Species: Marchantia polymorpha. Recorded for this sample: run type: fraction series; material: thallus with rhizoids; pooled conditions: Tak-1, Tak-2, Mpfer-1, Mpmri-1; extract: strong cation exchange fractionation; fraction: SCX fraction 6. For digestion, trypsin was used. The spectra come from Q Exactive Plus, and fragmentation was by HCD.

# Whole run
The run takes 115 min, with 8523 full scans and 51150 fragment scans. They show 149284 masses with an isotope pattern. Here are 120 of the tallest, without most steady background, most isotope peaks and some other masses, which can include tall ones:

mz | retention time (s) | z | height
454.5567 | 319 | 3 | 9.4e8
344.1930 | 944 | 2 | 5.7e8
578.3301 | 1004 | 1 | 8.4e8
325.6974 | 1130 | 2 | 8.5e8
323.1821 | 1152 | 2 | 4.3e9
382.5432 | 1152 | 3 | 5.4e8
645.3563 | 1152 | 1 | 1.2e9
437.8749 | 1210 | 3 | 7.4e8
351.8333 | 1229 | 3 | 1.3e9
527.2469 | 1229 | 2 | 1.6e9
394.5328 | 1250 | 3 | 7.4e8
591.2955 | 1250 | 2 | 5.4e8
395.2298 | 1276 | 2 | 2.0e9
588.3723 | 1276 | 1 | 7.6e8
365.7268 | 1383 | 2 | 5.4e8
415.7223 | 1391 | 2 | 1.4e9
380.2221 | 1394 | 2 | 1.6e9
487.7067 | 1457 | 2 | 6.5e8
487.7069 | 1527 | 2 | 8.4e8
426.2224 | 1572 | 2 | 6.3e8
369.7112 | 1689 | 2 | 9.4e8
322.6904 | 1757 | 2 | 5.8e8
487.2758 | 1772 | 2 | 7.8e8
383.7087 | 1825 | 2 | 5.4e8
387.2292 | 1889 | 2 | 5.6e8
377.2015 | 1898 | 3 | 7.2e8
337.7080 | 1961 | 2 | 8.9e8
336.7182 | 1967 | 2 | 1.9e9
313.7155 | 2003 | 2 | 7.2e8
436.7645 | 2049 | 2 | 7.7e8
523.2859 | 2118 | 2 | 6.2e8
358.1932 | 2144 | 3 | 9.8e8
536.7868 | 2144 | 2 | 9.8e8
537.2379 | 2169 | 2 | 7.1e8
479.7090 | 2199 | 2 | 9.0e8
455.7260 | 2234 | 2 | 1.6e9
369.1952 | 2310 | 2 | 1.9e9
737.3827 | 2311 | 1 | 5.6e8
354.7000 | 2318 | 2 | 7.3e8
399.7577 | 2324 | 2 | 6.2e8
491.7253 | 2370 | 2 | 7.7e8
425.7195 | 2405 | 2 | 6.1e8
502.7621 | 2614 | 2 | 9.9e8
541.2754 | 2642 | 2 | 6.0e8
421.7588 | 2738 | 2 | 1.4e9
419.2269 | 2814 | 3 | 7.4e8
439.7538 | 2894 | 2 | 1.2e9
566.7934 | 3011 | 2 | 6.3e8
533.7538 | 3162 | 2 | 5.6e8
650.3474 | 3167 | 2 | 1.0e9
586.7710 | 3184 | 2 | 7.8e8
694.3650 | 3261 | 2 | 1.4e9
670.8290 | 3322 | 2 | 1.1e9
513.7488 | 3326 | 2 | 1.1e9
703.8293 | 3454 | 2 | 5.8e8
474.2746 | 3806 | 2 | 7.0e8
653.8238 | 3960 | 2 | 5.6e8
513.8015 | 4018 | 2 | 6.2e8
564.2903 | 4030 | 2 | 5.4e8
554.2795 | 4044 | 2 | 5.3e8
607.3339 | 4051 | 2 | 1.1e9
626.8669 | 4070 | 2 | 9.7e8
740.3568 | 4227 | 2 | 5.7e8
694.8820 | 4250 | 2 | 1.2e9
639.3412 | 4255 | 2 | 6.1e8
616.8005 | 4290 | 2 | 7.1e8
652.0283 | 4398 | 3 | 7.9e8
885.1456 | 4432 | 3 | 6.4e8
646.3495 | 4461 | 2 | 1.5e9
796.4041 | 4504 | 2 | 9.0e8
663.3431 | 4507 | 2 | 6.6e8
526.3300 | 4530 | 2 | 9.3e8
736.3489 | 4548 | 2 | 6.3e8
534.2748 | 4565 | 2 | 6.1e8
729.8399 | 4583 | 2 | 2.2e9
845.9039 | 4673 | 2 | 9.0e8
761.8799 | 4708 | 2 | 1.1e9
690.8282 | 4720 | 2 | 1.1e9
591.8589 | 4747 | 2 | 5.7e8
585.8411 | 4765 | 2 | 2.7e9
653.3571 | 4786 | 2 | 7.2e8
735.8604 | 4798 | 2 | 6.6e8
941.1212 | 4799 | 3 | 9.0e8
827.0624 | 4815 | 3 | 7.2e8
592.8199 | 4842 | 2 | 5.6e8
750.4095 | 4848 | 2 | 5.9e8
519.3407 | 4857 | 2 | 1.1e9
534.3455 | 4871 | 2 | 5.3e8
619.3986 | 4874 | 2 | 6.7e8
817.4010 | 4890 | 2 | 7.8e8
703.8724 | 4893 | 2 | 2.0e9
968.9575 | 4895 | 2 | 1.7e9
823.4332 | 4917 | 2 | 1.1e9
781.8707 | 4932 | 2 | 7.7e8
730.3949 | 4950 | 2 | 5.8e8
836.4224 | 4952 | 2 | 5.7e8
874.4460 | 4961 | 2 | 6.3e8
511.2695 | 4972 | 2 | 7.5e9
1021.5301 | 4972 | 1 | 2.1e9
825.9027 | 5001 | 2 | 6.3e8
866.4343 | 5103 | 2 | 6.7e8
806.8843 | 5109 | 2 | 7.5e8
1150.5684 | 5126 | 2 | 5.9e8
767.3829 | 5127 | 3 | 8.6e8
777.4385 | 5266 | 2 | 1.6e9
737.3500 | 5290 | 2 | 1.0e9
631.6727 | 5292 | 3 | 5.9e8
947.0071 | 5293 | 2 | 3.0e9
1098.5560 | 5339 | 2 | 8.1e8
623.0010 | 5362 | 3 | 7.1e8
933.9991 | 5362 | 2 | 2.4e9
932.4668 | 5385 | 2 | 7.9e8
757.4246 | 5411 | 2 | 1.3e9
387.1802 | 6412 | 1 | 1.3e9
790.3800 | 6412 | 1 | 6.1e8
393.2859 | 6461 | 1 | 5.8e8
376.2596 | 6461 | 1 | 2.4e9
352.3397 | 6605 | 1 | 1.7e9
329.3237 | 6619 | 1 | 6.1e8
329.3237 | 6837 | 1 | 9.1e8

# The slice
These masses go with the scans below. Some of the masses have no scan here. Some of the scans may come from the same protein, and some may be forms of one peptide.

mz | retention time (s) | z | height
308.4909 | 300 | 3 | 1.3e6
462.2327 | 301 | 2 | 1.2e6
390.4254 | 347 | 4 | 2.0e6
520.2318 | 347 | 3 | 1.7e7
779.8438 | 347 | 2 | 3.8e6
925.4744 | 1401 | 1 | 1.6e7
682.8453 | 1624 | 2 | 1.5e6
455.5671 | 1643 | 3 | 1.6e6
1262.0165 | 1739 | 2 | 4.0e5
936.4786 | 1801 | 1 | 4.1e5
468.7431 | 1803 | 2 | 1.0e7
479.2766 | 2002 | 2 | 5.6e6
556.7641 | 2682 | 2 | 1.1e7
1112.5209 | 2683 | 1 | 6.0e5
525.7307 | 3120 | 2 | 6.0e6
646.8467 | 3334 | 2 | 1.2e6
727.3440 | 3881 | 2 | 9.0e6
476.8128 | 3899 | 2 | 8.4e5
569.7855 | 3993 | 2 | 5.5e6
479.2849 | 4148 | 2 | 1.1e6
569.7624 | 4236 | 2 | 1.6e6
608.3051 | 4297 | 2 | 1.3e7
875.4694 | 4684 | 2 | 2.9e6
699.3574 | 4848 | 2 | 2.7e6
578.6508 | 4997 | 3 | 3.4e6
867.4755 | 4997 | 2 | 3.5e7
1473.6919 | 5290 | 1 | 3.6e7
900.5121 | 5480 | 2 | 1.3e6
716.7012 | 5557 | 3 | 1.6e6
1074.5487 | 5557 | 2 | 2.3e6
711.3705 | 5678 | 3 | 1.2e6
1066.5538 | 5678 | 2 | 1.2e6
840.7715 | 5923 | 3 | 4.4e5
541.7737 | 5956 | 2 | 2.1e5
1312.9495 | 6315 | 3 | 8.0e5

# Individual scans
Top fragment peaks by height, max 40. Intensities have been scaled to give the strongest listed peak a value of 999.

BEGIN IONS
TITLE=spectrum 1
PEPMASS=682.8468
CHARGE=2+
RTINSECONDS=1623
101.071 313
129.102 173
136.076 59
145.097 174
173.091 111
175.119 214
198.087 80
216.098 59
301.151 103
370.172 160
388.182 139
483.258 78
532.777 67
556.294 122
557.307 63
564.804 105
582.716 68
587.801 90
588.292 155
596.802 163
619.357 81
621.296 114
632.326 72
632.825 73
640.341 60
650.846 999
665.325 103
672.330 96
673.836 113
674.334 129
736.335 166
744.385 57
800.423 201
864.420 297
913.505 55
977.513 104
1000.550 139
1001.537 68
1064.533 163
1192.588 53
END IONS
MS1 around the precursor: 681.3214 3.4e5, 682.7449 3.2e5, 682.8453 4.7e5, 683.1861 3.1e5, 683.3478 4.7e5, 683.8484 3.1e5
Shortlist:
- TAQSIKDVM(ox)AER (0.99)
Interpreted peaks:
y1 175.119
y5 621.296
y6 736.335
y7 864.420
y8 977.513
y9 1064.533
y9^2 532.777
y10 1192.588
y10^2 596.802
y11^2 632.326
b2 173.091
b3 301.151
b4 388.182
b7 744.385
y5-CH4SO 557.307
y6-CH4SO 672.330
y7-CH4SO 800.423
y8-CH4SO 913.505
y10-CH4SO^2 564.804
y10-H2O^2 587.801
y10-NH3^2 588.292
b4-H2O 370.172
b5-H2O 483.258
a2 145.097
precursor-CH4SO^2 650.846
precursor-H2O^2 673.836
precursor-NH3^2 674.334
QS-H2O internal 198.087
QS internal 216.098
imm(Q) 101.071
y11^2+i 632.825

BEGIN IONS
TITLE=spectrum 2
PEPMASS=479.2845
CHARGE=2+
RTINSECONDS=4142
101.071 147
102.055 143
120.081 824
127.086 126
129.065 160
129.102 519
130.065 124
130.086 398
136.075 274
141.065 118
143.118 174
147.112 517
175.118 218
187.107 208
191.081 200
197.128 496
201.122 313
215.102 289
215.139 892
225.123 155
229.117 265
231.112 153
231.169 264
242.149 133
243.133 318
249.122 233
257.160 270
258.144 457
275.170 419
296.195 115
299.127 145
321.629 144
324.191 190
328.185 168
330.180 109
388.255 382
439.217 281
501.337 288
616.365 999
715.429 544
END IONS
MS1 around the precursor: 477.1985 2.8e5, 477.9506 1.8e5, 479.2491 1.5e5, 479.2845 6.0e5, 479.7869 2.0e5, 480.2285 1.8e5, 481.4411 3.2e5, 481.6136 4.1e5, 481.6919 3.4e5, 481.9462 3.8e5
Shortlist:
- ELVDLIQK (0.99)
Interpreted peaks:
y1 147.112
y2 275.170
y3 388.255
y4 501.337
y5 616.365
y6 715.429
b2 243.133
y1-H2O 129.102
y1-NH3 130.086
y2-H2O 257.160
y2-NH3 258.144
b2-H2O 225.123
b3-H2O 324.191
b4-H2O 439.217
a1 102.055
a2 215.139
VD-CO internal 187.107
DL-CO internal 201.122
VD internal 215.102
DL internal 229.117
IQ internal 242.149
LVD internal 328.185
imm(Q) 101.071

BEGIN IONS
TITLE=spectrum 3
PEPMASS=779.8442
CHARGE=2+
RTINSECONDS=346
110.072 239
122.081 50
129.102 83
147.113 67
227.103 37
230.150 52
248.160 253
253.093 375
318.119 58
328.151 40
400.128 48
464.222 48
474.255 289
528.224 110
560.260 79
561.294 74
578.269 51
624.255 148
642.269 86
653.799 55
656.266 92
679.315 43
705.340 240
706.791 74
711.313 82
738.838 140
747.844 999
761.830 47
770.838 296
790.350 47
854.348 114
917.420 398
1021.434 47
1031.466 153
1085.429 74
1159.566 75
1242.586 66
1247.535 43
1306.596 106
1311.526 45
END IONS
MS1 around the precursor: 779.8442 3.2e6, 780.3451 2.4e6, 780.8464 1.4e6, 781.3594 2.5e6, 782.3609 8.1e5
Shortlist:
- HDM(ox)KNPDGSSPETK (0.99)
Interpreted peaks:
y1 147.113
y2 248.160
y4 474.255
y7 705.340
y9 917.420
y10 1031.466
y11 1159.566
y12 1306.596
y12^2 653.799
y13^2 711.313
b2 253.093
b3 400.128
b4 528.224
b5 642.269
b7 854.348
b10 1085.429
b12 1311.526
b12^2 656.266
b13^2 706.791
y1-H2O 129.102
y2-H2O 230.150
y13-CH4SO^2 679.315
b4-CH4SO 464.222
b5-CH4SO 578.269
b5-H2O 624.255
b7-CH4SO 790.350
b10-CH4SO 1021.434
b12-CH4SO 1247.535
precursor-CH4SO^2 747.844
precursor-H2O^2 770.838
PE internal 227.103
PET internal 328.151
imm(H) 110.072

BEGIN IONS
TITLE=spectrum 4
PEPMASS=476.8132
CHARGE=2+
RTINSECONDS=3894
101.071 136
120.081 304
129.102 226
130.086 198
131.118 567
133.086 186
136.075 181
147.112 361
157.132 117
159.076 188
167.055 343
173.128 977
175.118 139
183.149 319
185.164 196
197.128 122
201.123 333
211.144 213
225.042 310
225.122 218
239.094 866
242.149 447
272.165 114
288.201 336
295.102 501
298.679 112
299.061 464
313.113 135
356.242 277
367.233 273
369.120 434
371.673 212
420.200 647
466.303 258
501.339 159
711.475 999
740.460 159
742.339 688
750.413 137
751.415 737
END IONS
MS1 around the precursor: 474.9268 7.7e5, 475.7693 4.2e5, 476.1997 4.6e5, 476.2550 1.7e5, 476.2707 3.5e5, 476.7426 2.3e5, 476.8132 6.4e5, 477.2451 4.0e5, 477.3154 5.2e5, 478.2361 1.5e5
Shortlist:
- LQPLGVVVK (0.50)
- another sequence or form (0.50)
Interpreted peaks:
y1 147.112
y5 501.339
y7 711.475
y7^2 356.242
b2 242.149
y1-H2O 129.102
y1-NH3 130.086
b2-NH3 225.122
imm(Q) 101.071

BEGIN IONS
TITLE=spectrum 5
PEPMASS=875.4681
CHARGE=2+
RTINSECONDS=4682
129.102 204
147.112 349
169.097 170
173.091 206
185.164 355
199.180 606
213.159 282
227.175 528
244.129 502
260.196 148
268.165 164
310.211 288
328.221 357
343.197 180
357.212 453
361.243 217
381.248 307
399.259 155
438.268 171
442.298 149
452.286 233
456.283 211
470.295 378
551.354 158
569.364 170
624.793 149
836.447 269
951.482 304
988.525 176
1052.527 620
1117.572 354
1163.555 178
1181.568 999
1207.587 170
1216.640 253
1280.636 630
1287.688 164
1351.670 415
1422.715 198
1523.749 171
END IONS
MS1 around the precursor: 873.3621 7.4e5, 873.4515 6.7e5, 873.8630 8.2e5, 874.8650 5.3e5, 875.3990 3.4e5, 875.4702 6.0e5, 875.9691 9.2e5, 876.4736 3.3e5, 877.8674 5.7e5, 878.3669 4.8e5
Shortlist:
- LLTAAVETDSQM(ox)LTLK (0.99)
Interpreted peaks:
y1 147.112
y2 260.196
y3 361.243
y7 836.447
y8 951.482
y9 1052.527
y10 1181.568
y11 1280.636
y12 1351.670
y13 1422.715
y14 1523.749
b2 227.175
b3 328.221
b4 399.259
b5 470.295
b6 569.364
y1-H2O 129.102
y9-CH4SO 988.525
y10-CH4SO 1117.572
y10-H2O 1163.555
y11-CH4SO 1216.640
b3-H2O 310.211
b4-H2O 381.248
b5-H2O 452.286
b6-H2O 551.354
a2 199.180
a5 442.298
TA internal 173.091
TAA internal 244.129
TAAV internal 343.197
LTAA internal 357.212

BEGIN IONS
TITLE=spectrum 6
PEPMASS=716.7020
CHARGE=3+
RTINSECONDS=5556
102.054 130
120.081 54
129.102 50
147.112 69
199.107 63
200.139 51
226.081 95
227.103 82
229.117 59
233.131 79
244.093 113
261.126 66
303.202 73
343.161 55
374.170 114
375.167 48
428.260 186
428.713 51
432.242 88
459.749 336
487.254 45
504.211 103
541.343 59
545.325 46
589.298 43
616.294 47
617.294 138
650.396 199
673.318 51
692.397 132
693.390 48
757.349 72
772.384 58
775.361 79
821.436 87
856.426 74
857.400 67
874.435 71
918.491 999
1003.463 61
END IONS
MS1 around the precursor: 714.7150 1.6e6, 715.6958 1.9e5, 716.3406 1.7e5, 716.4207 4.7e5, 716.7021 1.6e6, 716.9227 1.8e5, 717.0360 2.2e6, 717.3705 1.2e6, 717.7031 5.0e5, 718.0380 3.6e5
Shortlist:
- M(ox)LNEIGTVENIPEFIEGVK (0.99)
Interpreted peaks:
y1 147.112
y3 303.202
y4 432.242
y5 545.325
y6 692.397
y7 821.436
y8 918.491
y8^2 459.749
b2 261.126
b3 375.167
b4 504.211
b5 617.294
b7 775.361
b8 874.435
b9 1003.463
y1-H2O 129.102
b7-H2O 757.349
b8-H2O 856.426
b8-NH3 857.400
a2 233.131
a5 589.298
PE-CO internal 199.107
NE-H2O internal 226.081
PE internal 227.103
VE internal 229.117
NE internal 244.093
VEN internal 343.161
PEF internal 374.170
IPEF internal 487.254
PEFIE internal 616.294
PEFIEG internal 673.318
imm(E) 102.054
imm(F) 120.081

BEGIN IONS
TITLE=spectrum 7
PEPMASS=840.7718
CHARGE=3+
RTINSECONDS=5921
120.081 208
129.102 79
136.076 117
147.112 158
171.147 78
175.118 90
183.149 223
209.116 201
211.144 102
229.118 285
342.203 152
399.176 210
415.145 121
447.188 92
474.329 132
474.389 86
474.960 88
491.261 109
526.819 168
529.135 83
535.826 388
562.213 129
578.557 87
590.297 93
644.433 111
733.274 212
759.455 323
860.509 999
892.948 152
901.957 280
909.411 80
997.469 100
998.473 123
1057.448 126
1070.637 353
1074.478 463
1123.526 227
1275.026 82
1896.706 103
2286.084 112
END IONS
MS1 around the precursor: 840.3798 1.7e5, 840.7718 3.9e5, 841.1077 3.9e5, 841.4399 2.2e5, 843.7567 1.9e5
Shortlist: unknown

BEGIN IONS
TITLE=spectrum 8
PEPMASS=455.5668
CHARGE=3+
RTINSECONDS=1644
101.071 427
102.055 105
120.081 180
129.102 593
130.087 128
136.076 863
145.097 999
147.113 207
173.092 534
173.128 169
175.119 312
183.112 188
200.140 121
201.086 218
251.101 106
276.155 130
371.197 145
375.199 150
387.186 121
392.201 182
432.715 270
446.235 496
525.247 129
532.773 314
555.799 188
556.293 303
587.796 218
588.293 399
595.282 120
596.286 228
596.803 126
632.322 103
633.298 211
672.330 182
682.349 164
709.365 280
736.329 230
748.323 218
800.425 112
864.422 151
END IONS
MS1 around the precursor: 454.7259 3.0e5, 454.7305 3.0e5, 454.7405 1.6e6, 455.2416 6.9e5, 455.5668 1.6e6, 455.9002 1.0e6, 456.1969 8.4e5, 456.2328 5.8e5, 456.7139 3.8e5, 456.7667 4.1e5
Same neutral mass as scan 1, in a different charge state and at about the same time. Recurring here: scan 1's b2, y1, y6, y7, y9^2, y10^2 and y11^2.
Shortlist:
- TAQSIKDVM(ox)AER (0.99)
Interpreted peaks:
y1 175.119
y3 375.199
y6 736.329
y7 864.422
y7^2 432.715
y9^2 532.773
y10^2 596.803
y11^2 632.322
b2 173.092
y6-CH4SO 672.330
y7-CH4SO 800.425
y10-H2O^2 587.796
y10-NH3^2 588.293
a2 145.097
imm(Q) 101.071
imm(E) 102.055

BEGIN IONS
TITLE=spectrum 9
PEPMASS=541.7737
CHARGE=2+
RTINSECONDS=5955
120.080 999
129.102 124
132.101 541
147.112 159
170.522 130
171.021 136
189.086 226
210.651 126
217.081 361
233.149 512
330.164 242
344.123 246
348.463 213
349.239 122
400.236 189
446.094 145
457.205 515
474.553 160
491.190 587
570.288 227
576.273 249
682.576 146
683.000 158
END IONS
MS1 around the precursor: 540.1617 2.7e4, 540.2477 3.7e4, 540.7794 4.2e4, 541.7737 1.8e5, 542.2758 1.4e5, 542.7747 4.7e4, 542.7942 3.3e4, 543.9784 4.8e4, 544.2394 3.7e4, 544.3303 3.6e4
Shortlist: none found

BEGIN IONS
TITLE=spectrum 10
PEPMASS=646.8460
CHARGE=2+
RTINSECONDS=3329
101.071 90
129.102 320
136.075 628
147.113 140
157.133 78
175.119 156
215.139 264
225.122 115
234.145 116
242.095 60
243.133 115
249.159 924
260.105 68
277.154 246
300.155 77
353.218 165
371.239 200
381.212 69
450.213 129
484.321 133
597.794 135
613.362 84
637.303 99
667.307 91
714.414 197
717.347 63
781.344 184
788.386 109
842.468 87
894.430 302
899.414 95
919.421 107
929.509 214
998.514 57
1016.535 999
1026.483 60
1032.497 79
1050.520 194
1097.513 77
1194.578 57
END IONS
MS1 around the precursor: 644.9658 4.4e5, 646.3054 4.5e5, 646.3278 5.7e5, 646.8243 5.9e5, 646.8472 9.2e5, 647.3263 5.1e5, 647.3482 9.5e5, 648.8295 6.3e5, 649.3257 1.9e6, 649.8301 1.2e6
Shortlist:
- YISSQTELPVR (0.99)
Interpreted peaks:
y1 175.119
y3 371.239
y4 484.321
y5 613.362
y6 714.414
y7 842.468
y8 929.509
y9 1016.535
b2 277.154
a2 249.159
imm(Q) 101.071
imm(Y) 136.075
Probably mixed in: ELGVLNNENYK [z=2] - y1 147.113, b2 243.133, b3 300.155, y5 667.307, y6 781.344, y7 894.430, y9 1050.520

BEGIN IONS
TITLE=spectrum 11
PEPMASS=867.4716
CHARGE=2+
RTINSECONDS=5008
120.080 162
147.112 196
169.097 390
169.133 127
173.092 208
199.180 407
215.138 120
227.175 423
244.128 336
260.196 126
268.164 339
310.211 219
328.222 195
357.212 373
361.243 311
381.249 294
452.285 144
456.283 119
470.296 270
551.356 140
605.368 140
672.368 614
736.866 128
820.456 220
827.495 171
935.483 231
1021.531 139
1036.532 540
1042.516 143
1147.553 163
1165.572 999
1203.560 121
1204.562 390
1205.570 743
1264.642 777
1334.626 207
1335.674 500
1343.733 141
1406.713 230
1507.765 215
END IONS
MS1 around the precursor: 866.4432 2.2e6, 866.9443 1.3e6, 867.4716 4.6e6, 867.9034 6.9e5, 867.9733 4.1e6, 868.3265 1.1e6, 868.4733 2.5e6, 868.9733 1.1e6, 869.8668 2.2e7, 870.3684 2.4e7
Relative to scan 5, this peptide measures about 15.99 Da lighter. The peaks in common include scan 5's b2, b3, b5, y1, y2 and y3. Shifted by that mass: scan 5's y7 to 820.456, y8 to 935.483, y9 to 1036.532, y10 to 1165.572, y11 to 1264.642.
Shortlist:
- LLTAAVETDSQMLTLK (0.99)
Interpreted peaks:
y1 147.112
y2 260.196
y3 361.243
y5 605.368
y7 820.456
y8 935.483
y9 1036.532
y10 1165.572
y11 1264.642
y12 1335.674
y13 1406.713
y14 1507.765
b2 227.175
b3 328.222
b5 470.296
y10-H2O 1147.553
b3-H2O 310.211
b4-H2O 381.249
b5-H2O 452.285
b6-H2O 551.356
a2 199.180
TA internal 173.092
LT internal 215.138
TAA internal 244.128
LTAA internal 357.212

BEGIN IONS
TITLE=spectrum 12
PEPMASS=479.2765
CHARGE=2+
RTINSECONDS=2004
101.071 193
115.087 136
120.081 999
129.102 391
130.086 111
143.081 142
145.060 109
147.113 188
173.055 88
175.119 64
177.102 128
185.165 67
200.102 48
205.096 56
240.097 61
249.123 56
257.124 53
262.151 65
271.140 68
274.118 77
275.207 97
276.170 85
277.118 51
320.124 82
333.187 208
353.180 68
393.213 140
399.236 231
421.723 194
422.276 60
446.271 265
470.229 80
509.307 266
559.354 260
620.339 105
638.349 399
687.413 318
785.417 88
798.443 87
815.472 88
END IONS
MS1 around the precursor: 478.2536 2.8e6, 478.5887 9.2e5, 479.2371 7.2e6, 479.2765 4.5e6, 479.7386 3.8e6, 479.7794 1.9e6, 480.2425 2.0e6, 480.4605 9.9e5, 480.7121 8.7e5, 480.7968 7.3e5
Shortlist:
- AAQQLLASR (0.99)
Interpreted peaks:
y1 175.119
y2 262.151
y3 333.187
y4 446.271
y5 559.354
y6 687.413
y7 815.472
b2 143.081
b3 271.140
y7-NH3 798.443
y7-H2O^2 399.236
a2 115.087
imm(Q) 101.071

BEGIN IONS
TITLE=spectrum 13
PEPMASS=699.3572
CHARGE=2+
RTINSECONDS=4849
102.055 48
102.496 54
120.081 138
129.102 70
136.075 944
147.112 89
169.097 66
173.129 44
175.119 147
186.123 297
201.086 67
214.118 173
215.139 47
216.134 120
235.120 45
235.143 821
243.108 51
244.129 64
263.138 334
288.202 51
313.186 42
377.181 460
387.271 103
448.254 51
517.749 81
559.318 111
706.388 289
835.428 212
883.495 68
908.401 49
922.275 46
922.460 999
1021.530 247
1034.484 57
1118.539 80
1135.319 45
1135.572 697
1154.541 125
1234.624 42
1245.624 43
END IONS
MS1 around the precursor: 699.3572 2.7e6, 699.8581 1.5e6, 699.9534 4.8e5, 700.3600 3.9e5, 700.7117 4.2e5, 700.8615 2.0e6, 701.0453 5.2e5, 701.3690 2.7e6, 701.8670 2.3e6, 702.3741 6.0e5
Shortlist:
- YVNVSEFGDVIR (0.99)
Interpreted peaks:
y1 175.119
y2 288.202
y3 387.271
y5 559.318
y6 706.388
y7 835.428
y8 922.460
y9 1021.530
y10 1135.572
b2 263.138
b3 377.181
y10-NH3 1118.539
a2 235.143
VN-CO internal 186.123
VN internal 214.118
VNV internal 313.186
imm(E) 102.055
imm(F) 120.081
imm(Y) 136.075

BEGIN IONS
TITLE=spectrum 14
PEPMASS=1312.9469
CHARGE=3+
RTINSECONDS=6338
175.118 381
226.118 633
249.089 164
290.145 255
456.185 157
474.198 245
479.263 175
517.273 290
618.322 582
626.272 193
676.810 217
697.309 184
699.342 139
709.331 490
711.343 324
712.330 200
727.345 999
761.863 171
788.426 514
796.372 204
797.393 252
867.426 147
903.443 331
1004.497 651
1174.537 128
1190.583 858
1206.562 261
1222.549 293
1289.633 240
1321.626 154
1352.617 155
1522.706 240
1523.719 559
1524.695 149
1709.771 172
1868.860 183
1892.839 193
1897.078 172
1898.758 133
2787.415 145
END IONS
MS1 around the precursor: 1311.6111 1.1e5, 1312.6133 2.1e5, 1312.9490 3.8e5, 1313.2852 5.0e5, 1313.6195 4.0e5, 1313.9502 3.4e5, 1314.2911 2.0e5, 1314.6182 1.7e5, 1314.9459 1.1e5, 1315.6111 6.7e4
Shortlist: no peptide assigned

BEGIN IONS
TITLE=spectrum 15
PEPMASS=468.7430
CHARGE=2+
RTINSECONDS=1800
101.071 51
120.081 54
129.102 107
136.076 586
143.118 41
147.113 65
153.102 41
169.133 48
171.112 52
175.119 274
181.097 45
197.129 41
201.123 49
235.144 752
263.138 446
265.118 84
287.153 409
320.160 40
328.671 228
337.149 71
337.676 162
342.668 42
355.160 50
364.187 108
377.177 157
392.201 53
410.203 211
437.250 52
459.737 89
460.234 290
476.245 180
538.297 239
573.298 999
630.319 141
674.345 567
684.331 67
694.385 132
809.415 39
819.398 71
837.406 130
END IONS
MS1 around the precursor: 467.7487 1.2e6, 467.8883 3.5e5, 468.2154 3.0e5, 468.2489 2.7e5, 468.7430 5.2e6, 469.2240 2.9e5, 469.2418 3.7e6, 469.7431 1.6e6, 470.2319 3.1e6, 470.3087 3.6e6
Shortlist:
- VYTPVSDR (0.99)
Interpreted peaks:
y1 175.119
y3 377.177
y4 476.245
y5 573.298
y5^2 287.153
y6 674.345
y6^2 337.676
y7 837.406
b2 263.138
b3 364.187
y6-H2O^2 328.671
y7-H2O 819.398
y7-H2O^2 410.203
a2 235.144
precursor-H2O^2 459.737
PV-CO internal 169.133
PV internal 197.129
YT internal 265.118
imm(Y) 136.076

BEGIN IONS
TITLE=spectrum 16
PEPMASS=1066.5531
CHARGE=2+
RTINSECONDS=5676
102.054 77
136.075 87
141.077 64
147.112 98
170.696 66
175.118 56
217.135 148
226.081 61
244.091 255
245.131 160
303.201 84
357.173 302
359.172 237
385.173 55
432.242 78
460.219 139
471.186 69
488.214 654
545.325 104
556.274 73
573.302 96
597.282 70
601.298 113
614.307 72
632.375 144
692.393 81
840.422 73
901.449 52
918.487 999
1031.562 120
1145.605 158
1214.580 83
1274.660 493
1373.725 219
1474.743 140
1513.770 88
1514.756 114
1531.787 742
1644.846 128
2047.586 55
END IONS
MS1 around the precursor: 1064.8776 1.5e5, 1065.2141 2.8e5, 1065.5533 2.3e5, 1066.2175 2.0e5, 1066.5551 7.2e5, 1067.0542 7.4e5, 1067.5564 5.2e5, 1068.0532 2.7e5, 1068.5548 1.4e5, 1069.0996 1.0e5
Compared with scan 6, the neutral mass is about 15.99 Da lighter. Shared peaks include that scan's y1, y3, y4, y5, y6 and y8. Shifted by that mass: scan 6's b2 to 245.131, b3 to 359.172, b4 to 488.214, b5 to 601.298.
Shortlist:
- MLNEIGTVENIPEFIEGVK (0.99)
Interpreted peaks:
y1 147.112
y3 303.201
y4 432.242
y5 545.325
y6 692.393
y8 918.487
y9 1031.562
y10 1145.605
y11 1274.660
y12 1373.725
y14 1531.787
b2 245.131
b3 359.172
b4 488.214
b5 601.298
y14-H2O 1513.770
y14-NH3 1514.756
b4-NH3 471.186
b8-H2O 840.422
a2 217.135
a4 460.219
a5 573.302
NE-H2O internal 226.081
NE internal 244.091
LNE internal 357.173
imm(E) 102.054

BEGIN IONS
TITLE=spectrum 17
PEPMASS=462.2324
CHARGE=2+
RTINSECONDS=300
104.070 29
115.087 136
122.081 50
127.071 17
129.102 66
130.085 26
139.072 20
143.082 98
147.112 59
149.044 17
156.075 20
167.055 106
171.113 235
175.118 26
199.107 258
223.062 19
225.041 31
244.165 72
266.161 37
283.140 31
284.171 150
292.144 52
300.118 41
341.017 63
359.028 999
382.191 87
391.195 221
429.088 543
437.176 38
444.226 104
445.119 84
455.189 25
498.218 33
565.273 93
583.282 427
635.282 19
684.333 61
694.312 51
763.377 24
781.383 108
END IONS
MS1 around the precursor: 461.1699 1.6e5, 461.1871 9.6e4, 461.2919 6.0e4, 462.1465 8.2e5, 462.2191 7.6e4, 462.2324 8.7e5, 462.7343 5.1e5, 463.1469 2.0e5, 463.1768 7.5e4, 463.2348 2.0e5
Shortlist:
- AAPTPSN(deam)HK (0.95)
Interpreted peaks:
y1 147.112
y2 284.171
y5 583.282
y5^2 292.144
y6 684.333
y7 781.383
y7^2 391.195
b2 143.082
y1-H2O 129.102
y1-NH3 130.085
y2-H2O 266.161
y5-H2O 565.273
y5-H2O^2 283.140
y7-H2O 763.377
y7-H2O^2 382.191
a2 115.087
PSN(deam) internal 300.118
PSN(deam)H internal 437.176
PTPSN(deam) internal 498.218

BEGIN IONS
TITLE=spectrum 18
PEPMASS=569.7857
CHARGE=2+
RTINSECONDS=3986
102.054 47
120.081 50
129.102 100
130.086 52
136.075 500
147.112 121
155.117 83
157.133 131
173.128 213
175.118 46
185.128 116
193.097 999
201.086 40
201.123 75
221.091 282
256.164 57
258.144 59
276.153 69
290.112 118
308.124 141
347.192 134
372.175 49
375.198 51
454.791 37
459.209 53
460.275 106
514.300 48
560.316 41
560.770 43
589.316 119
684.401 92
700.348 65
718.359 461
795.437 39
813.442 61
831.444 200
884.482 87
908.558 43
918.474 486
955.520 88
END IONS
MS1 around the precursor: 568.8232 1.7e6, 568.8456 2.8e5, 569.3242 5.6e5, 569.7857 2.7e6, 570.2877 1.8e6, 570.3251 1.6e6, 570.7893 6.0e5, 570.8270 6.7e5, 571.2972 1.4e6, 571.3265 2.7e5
Shortlist:
- GYSIEELAEK (0.99)
Interpreted peaks:
y1 147.112
y2 276.153
y3 347.192
y4 460.275
y5 589.316
y6 718.359
y7 831.444
y8 918.474
b2 221.091
b3 308.124
y1-H2O 129.102
y1-NH3 130.086
y2-H2O 258.144
y6-H2O 700.348
b3-H2O 290.112
a2 193.097
SI-CO internal 173.128
AE internal 201.086
SI internal 201.123
IEE internal 372.175
SIEE internal 459.209
imm(E) 102.054
imm(Y) 136.075
Probably mixed in: ALAAELGPEIR [z=2] - y1 175.118, b2 185.128, b3 256.164, y4 514.300, y6 684.401, y7 813.442, y8 884.482, y9 955.520

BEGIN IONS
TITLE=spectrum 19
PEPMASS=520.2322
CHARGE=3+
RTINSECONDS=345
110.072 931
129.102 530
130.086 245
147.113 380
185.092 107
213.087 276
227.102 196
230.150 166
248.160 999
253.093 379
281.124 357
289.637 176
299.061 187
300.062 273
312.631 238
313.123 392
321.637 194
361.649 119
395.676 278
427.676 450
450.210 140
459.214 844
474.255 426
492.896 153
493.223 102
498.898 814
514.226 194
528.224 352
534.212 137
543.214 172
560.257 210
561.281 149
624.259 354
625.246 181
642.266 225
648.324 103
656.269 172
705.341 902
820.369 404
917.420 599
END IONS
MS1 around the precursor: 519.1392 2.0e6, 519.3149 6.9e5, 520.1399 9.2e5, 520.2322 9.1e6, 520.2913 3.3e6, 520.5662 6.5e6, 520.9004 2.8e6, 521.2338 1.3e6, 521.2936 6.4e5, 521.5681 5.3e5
Same neutral mass as scan 3, in a different charge state and at about the same time. The peaks in common include scan 3's b4, b5, b12^2, y1, y2, y4, y7 and y9.
Shortlist:
- HDM(ox)KNPDGSSPETK (0.99)
Interpreted peaks:
y1 147.113
y2 248.160
y4 474.255
y6 648.324
y7 705.341
y8 820.369
y9 917.420
y9^2 459.214
b2 253.093
b4 528.224
b5 642.266
b5^2 321.637
b7^2 427.676
b10^2 543.214
b12^2 656.269
y1-H2O 129.102
y1-NH3 130.086
y2-H2O 230.150
y9-H2O^2 450.210
b5-H2O 624.259
b5-NH3 625.246
b5-H2O^2 312.631
b5-NH3^2 313.123
b6-NH3^2 361.649
b10-H2O^2 534.212
precursor-CH4SO^3 498.898
precursor-H2O^3 514.226
SP internal 185.092
PD internal 213.087
PE internal 227.102
imm(H) 110.072

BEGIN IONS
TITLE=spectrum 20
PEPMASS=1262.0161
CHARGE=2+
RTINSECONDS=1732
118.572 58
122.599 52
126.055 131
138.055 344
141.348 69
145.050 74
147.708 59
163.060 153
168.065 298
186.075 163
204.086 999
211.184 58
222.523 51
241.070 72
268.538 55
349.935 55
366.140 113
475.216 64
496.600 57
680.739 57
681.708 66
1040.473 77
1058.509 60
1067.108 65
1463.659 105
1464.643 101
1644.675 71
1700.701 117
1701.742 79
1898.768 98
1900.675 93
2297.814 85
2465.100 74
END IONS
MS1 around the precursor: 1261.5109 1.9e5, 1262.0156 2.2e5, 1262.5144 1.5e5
Shortlist: unassigned

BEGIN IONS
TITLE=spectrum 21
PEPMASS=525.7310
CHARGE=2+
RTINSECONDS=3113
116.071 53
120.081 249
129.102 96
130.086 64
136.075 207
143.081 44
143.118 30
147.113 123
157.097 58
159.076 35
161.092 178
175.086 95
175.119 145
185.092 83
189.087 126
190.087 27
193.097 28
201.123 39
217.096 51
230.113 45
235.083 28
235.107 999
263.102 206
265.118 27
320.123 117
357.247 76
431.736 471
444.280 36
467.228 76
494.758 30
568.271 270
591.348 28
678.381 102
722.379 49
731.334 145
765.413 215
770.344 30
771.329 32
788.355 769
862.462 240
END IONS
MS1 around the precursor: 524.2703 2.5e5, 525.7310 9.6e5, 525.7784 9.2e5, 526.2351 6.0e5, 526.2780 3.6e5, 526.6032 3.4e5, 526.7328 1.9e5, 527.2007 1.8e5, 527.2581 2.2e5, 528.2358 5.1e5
Shortlist:
- DFGYTYER (0.99)
Interpreted peaks:
y1 175.119
y3 467.228
y4 568.271
y5 731.334
y6 788.355
b2 263.102
b3 320.123
y6-H2O 770.344
y6-NH3 771.329
a2 235.107
YT internal 265.118
imm(F) 120.081
imm(Y) 136.075
Probably mixed in: TSPSSFSPLK [z=2] - y1 147.113, b2 189.087, y3 357.247, y4 444.280, y5 591.348, y6 678.381, y7 765.413, y8 862.462

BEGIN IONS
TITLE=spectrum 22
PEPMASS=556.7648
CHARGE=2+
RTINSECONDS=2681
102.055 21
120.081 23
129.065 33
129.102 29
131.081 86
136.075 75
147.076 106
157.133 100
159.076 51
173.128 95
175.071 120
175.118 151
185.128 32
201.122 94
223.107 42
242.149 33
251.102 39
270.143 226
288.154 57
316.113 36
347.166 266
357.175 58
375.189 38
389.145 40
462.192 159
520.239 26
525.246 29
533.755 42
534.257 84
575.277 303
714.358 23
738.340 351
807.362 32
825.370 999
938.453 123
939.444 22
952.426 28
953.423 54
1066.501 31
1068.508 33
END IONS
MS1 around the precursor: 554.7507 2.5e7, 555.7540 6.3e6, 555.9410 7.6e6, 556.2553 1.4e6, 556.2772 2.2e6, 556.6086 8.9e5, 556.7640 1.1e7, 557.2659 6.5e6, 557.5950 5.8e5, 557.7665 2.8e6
Shortlist:
- SSISYIDGDR (0.99)
Interpreted peaks:
y1 175.118
y3 347.166
y4 462.192
y5 575.277
y6 738.340
y7 825.370
y8 938.453
b2 175.071
b3 288.154
b4 375.189
y7-H2O 807.362
b3-H2O 270.143
b4-H2O 357.175
b5-H2O 520.239
a2 147.076
SI-CO internal 173.128
SI internal 201.122
SY-CO internal 223.107
SY internal 251.102
imm(Y) 136.075

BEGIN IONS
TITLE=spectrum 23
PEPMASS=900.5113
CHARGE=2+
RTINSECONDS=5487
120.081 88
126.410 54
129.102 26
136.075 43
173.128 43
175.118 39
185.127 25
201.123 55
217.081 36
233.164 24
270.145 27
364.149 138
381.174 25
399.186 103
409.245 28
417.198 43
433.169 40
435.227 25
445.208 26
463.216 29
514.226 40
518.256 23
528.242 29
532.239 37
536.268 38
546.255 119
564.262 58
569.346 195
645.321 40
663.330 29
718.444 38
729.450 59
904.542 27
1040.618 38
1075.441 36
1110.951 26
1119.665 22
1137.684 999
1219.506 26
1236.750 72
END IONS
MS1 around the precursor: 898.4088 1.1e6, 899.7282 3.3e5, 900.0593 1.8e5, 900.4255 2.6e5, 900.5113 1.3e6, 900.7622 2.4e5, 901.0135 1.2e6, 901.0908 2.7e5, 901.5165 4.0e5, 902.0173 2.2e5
Shortlist:
- SISEFVPPTLPIVSVSK (0.90)
Interpreted peaks:
y7 729.450
y10 1040.618
y11 1137.684
y11^2 569.346
y12 1236.750
b2 201.123
b4 417.198
b5 564.262
b6 663.330
y1-H2O 129.102
y11-H2O 1119.665
b3-H2O 270.145
b4-H2O 399.186
b5-H2O 546.255
b6-H2O 645.321
a2 173.128
a5 536.268
SE internal 217.081
SEF internal 364.149
PPTL internal 409.245
SEFV internal 463.216
imm(F) 120.081

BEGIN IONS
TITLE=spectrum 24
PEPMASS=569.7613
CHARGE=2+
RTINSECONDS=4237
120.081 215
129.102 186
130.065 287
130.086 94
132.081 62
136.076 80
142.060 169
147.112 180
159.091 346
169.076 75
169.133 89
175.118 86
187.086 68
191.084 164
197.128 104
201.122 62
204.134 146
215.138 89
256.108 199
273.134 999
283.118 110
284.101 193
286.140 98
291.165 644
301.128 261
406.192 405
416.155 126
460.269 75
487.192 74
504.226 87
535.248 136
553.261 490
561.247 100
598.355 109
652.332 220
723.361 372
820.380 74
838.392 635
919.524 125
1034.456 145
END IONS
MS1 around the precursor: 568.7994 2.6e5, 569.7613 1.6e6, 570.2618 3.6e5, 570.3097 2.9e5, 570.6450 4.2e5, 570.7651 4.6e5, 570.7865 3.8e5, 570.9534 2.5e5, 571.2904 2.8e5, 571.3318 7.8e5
Shortlist:
- NWDAVFN(deam)SGK (0.99)
Interpreted peaks:
y1 147.112
y2 204.134
y3 291.165
y4 406.192
y5 553.261
y6 652.332
y7 723.361
y8 838.392
b2 301.128
b3 416.155
b4 487.192
y1-H2O 129.102
y1-NH3 130.086
y5-H2O 535.248
y8-H2O 820.380
y9-NH3^2 504.226
b2-H2O 283.118
b2-NH3 284.101
a2 273.134
precursor-NH3^2 561.247
DAV internal 286.140
imm(F) 120.081
imm(W) 159.091

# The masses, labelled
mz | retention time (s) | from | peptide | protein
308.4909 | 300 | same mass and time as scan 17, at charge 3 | AAPTPSN(deam)HK | BTB domain-containing protein (A0A176WCP3)
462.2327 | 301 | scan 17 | AAPTPSN(deam)HK | BTB domain-containing protein (A0A176WCP3)
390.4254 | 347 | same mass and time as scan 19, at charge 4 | HDM(ox)KNPDGSSPETK | BTB domain-containing protein (A0A176WCP3)
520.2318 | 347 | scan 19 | HDM(ox)KNPDGSSPETK | BTB domain-containing protein (A0A176WCP3)
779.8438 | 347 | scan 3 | HDM(ox)KNPDGSSPETK | BTB domain-containing protein (A0A176WCP3)
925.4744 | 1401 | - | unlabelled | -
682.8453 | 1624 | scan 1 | TAQSIKDVM(ox)AER | BTB domain-containing protein (A0A176WCP3)
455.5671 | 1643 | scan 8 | TAQSIKDVM(ox)AER | BTB domain-containing protein (A0A176WCP3)
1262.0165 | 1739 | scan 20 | unlabelled | -
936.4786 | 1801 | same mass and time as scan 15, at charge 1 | VYTPVSDR | Citrate synthase (A0A176WA80)
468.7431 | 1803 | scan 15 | VYTPVSDR | Citrate synthase (A0A176WA80)
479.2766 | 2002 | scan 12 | AAQQLLASR | Glycerol-3-phosphate dehydrogenase [NAD(+)] (A0A176VRQ6)
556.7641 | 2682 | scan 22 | SSISYIDGDR | Citrate synthase (A0A176WA80)
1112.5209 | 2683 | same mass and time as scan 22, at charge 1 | SSISYIDGDR | Citrate synthase (A0A176WA80)
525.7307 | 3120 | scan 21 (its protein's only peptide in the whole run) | DFGYTYER | Tyrosinase copper-binding domain-containing protein (A0A176WHX1) (rests on one peptide)
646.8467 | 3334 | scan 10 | YISSQTELPVR | Activating signal cointegrator 1 complex subunit 3 (A0A176WBF2)
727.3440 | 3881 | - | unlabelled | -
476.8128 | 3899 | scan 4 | LQPLGVVVK (only a guess) | Activating signal cointegrator 1 complex subunit 3 (A0A176WBF2), if the peptide is right
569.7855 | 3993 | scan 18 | GYSIEELAEK | Citrate synthase (A0A176WA80)
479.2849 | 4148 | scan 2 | ELVDLIQK | Activating signal cointegrator 1 complex subunit 3 (A0A176WBF2)
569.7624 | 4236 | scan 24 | NWDAVFN(deam)SGK | BTB domain-containing protein (A0A176WCP3)
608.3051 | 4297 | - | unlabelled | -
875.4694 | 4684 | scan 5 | LLTAAVETDSQM(ox)LTLK | BTB domain-containing protein (A0A176WCP3)
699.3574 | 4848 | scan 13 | YVNVSEFGDVIR | Uncharacterized protein (A0AAF6BKL4)
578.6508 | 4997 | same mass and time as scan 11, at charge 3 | LLTAAVETDSQMLTLK | BTB domain-containing protein (A0A176WCP3)
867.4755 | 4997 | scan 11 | LLTAAVETDSQMLTLK | BTB domain-containing protein (A0A176WCP3)
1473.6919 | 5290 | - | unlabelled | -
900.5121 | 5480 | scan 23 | SISEFVPPTLPIVSVSK | Glycerol-3-phosphate dehydrogenase [NAD(+)] (A0A176VRQ6)
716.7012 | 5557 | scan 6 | M(ox)LNEIGTVENIPEFIEGVK | Citrate synthase (A0A176WA80)
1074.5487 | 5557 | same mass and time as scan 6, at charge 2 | M(ox)LNEIGTVENIPEFIEGVK | Citrate synthase (A0A176WA80)
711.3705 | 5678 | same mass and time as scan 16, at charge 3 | MLNEIGTVENIPEFIEGVK | Citrate synthase (A0A176WA80)
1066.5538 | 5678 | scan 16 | MLNEIGTVENIPEFIEGVK | Citrate synthase (A0A176WA80)
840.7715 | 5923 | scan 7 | unlabelled | -
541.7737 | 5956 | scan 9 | unlabelled | -
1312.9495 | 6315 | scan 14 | unlabelled | -

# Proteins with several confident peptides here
- Scans 1, 3, 5, 8, 11, 17, 19 and 24: 5 peptides of BTB domain-containing protein (AXG93_773s1250, A0A176WCP3). These scans cover residues 128-136, 142-155, 222-231 and 332-359 of its 389 residues.
- Scans 2 and 10: 2 peptides of Activating signal cointegrator 1 complex subunit 3 (AXG93_3893s1430, A0A176WBF2). These scans cover residues 316-323 and 1445-1455 of its 2104 residues. Scan 4 may belong here too.
- Scans 6, 15, 16, 18 and 22: 4 peptides of Citrate synthase (AXG93_1433s1090, A0A176WA80). These scans cover residues 109-118, 125-134, 346-364 and 489-496 of its 528 residues.
- Scans 12 and 23: 2 peptides of Glycerol-3-phosphate dehydrogenase [NAD(+)] (AXG93_1877s1070, A0A176VRQ6). These scans cover residues 364-380 and 437-445 of its 606 residues.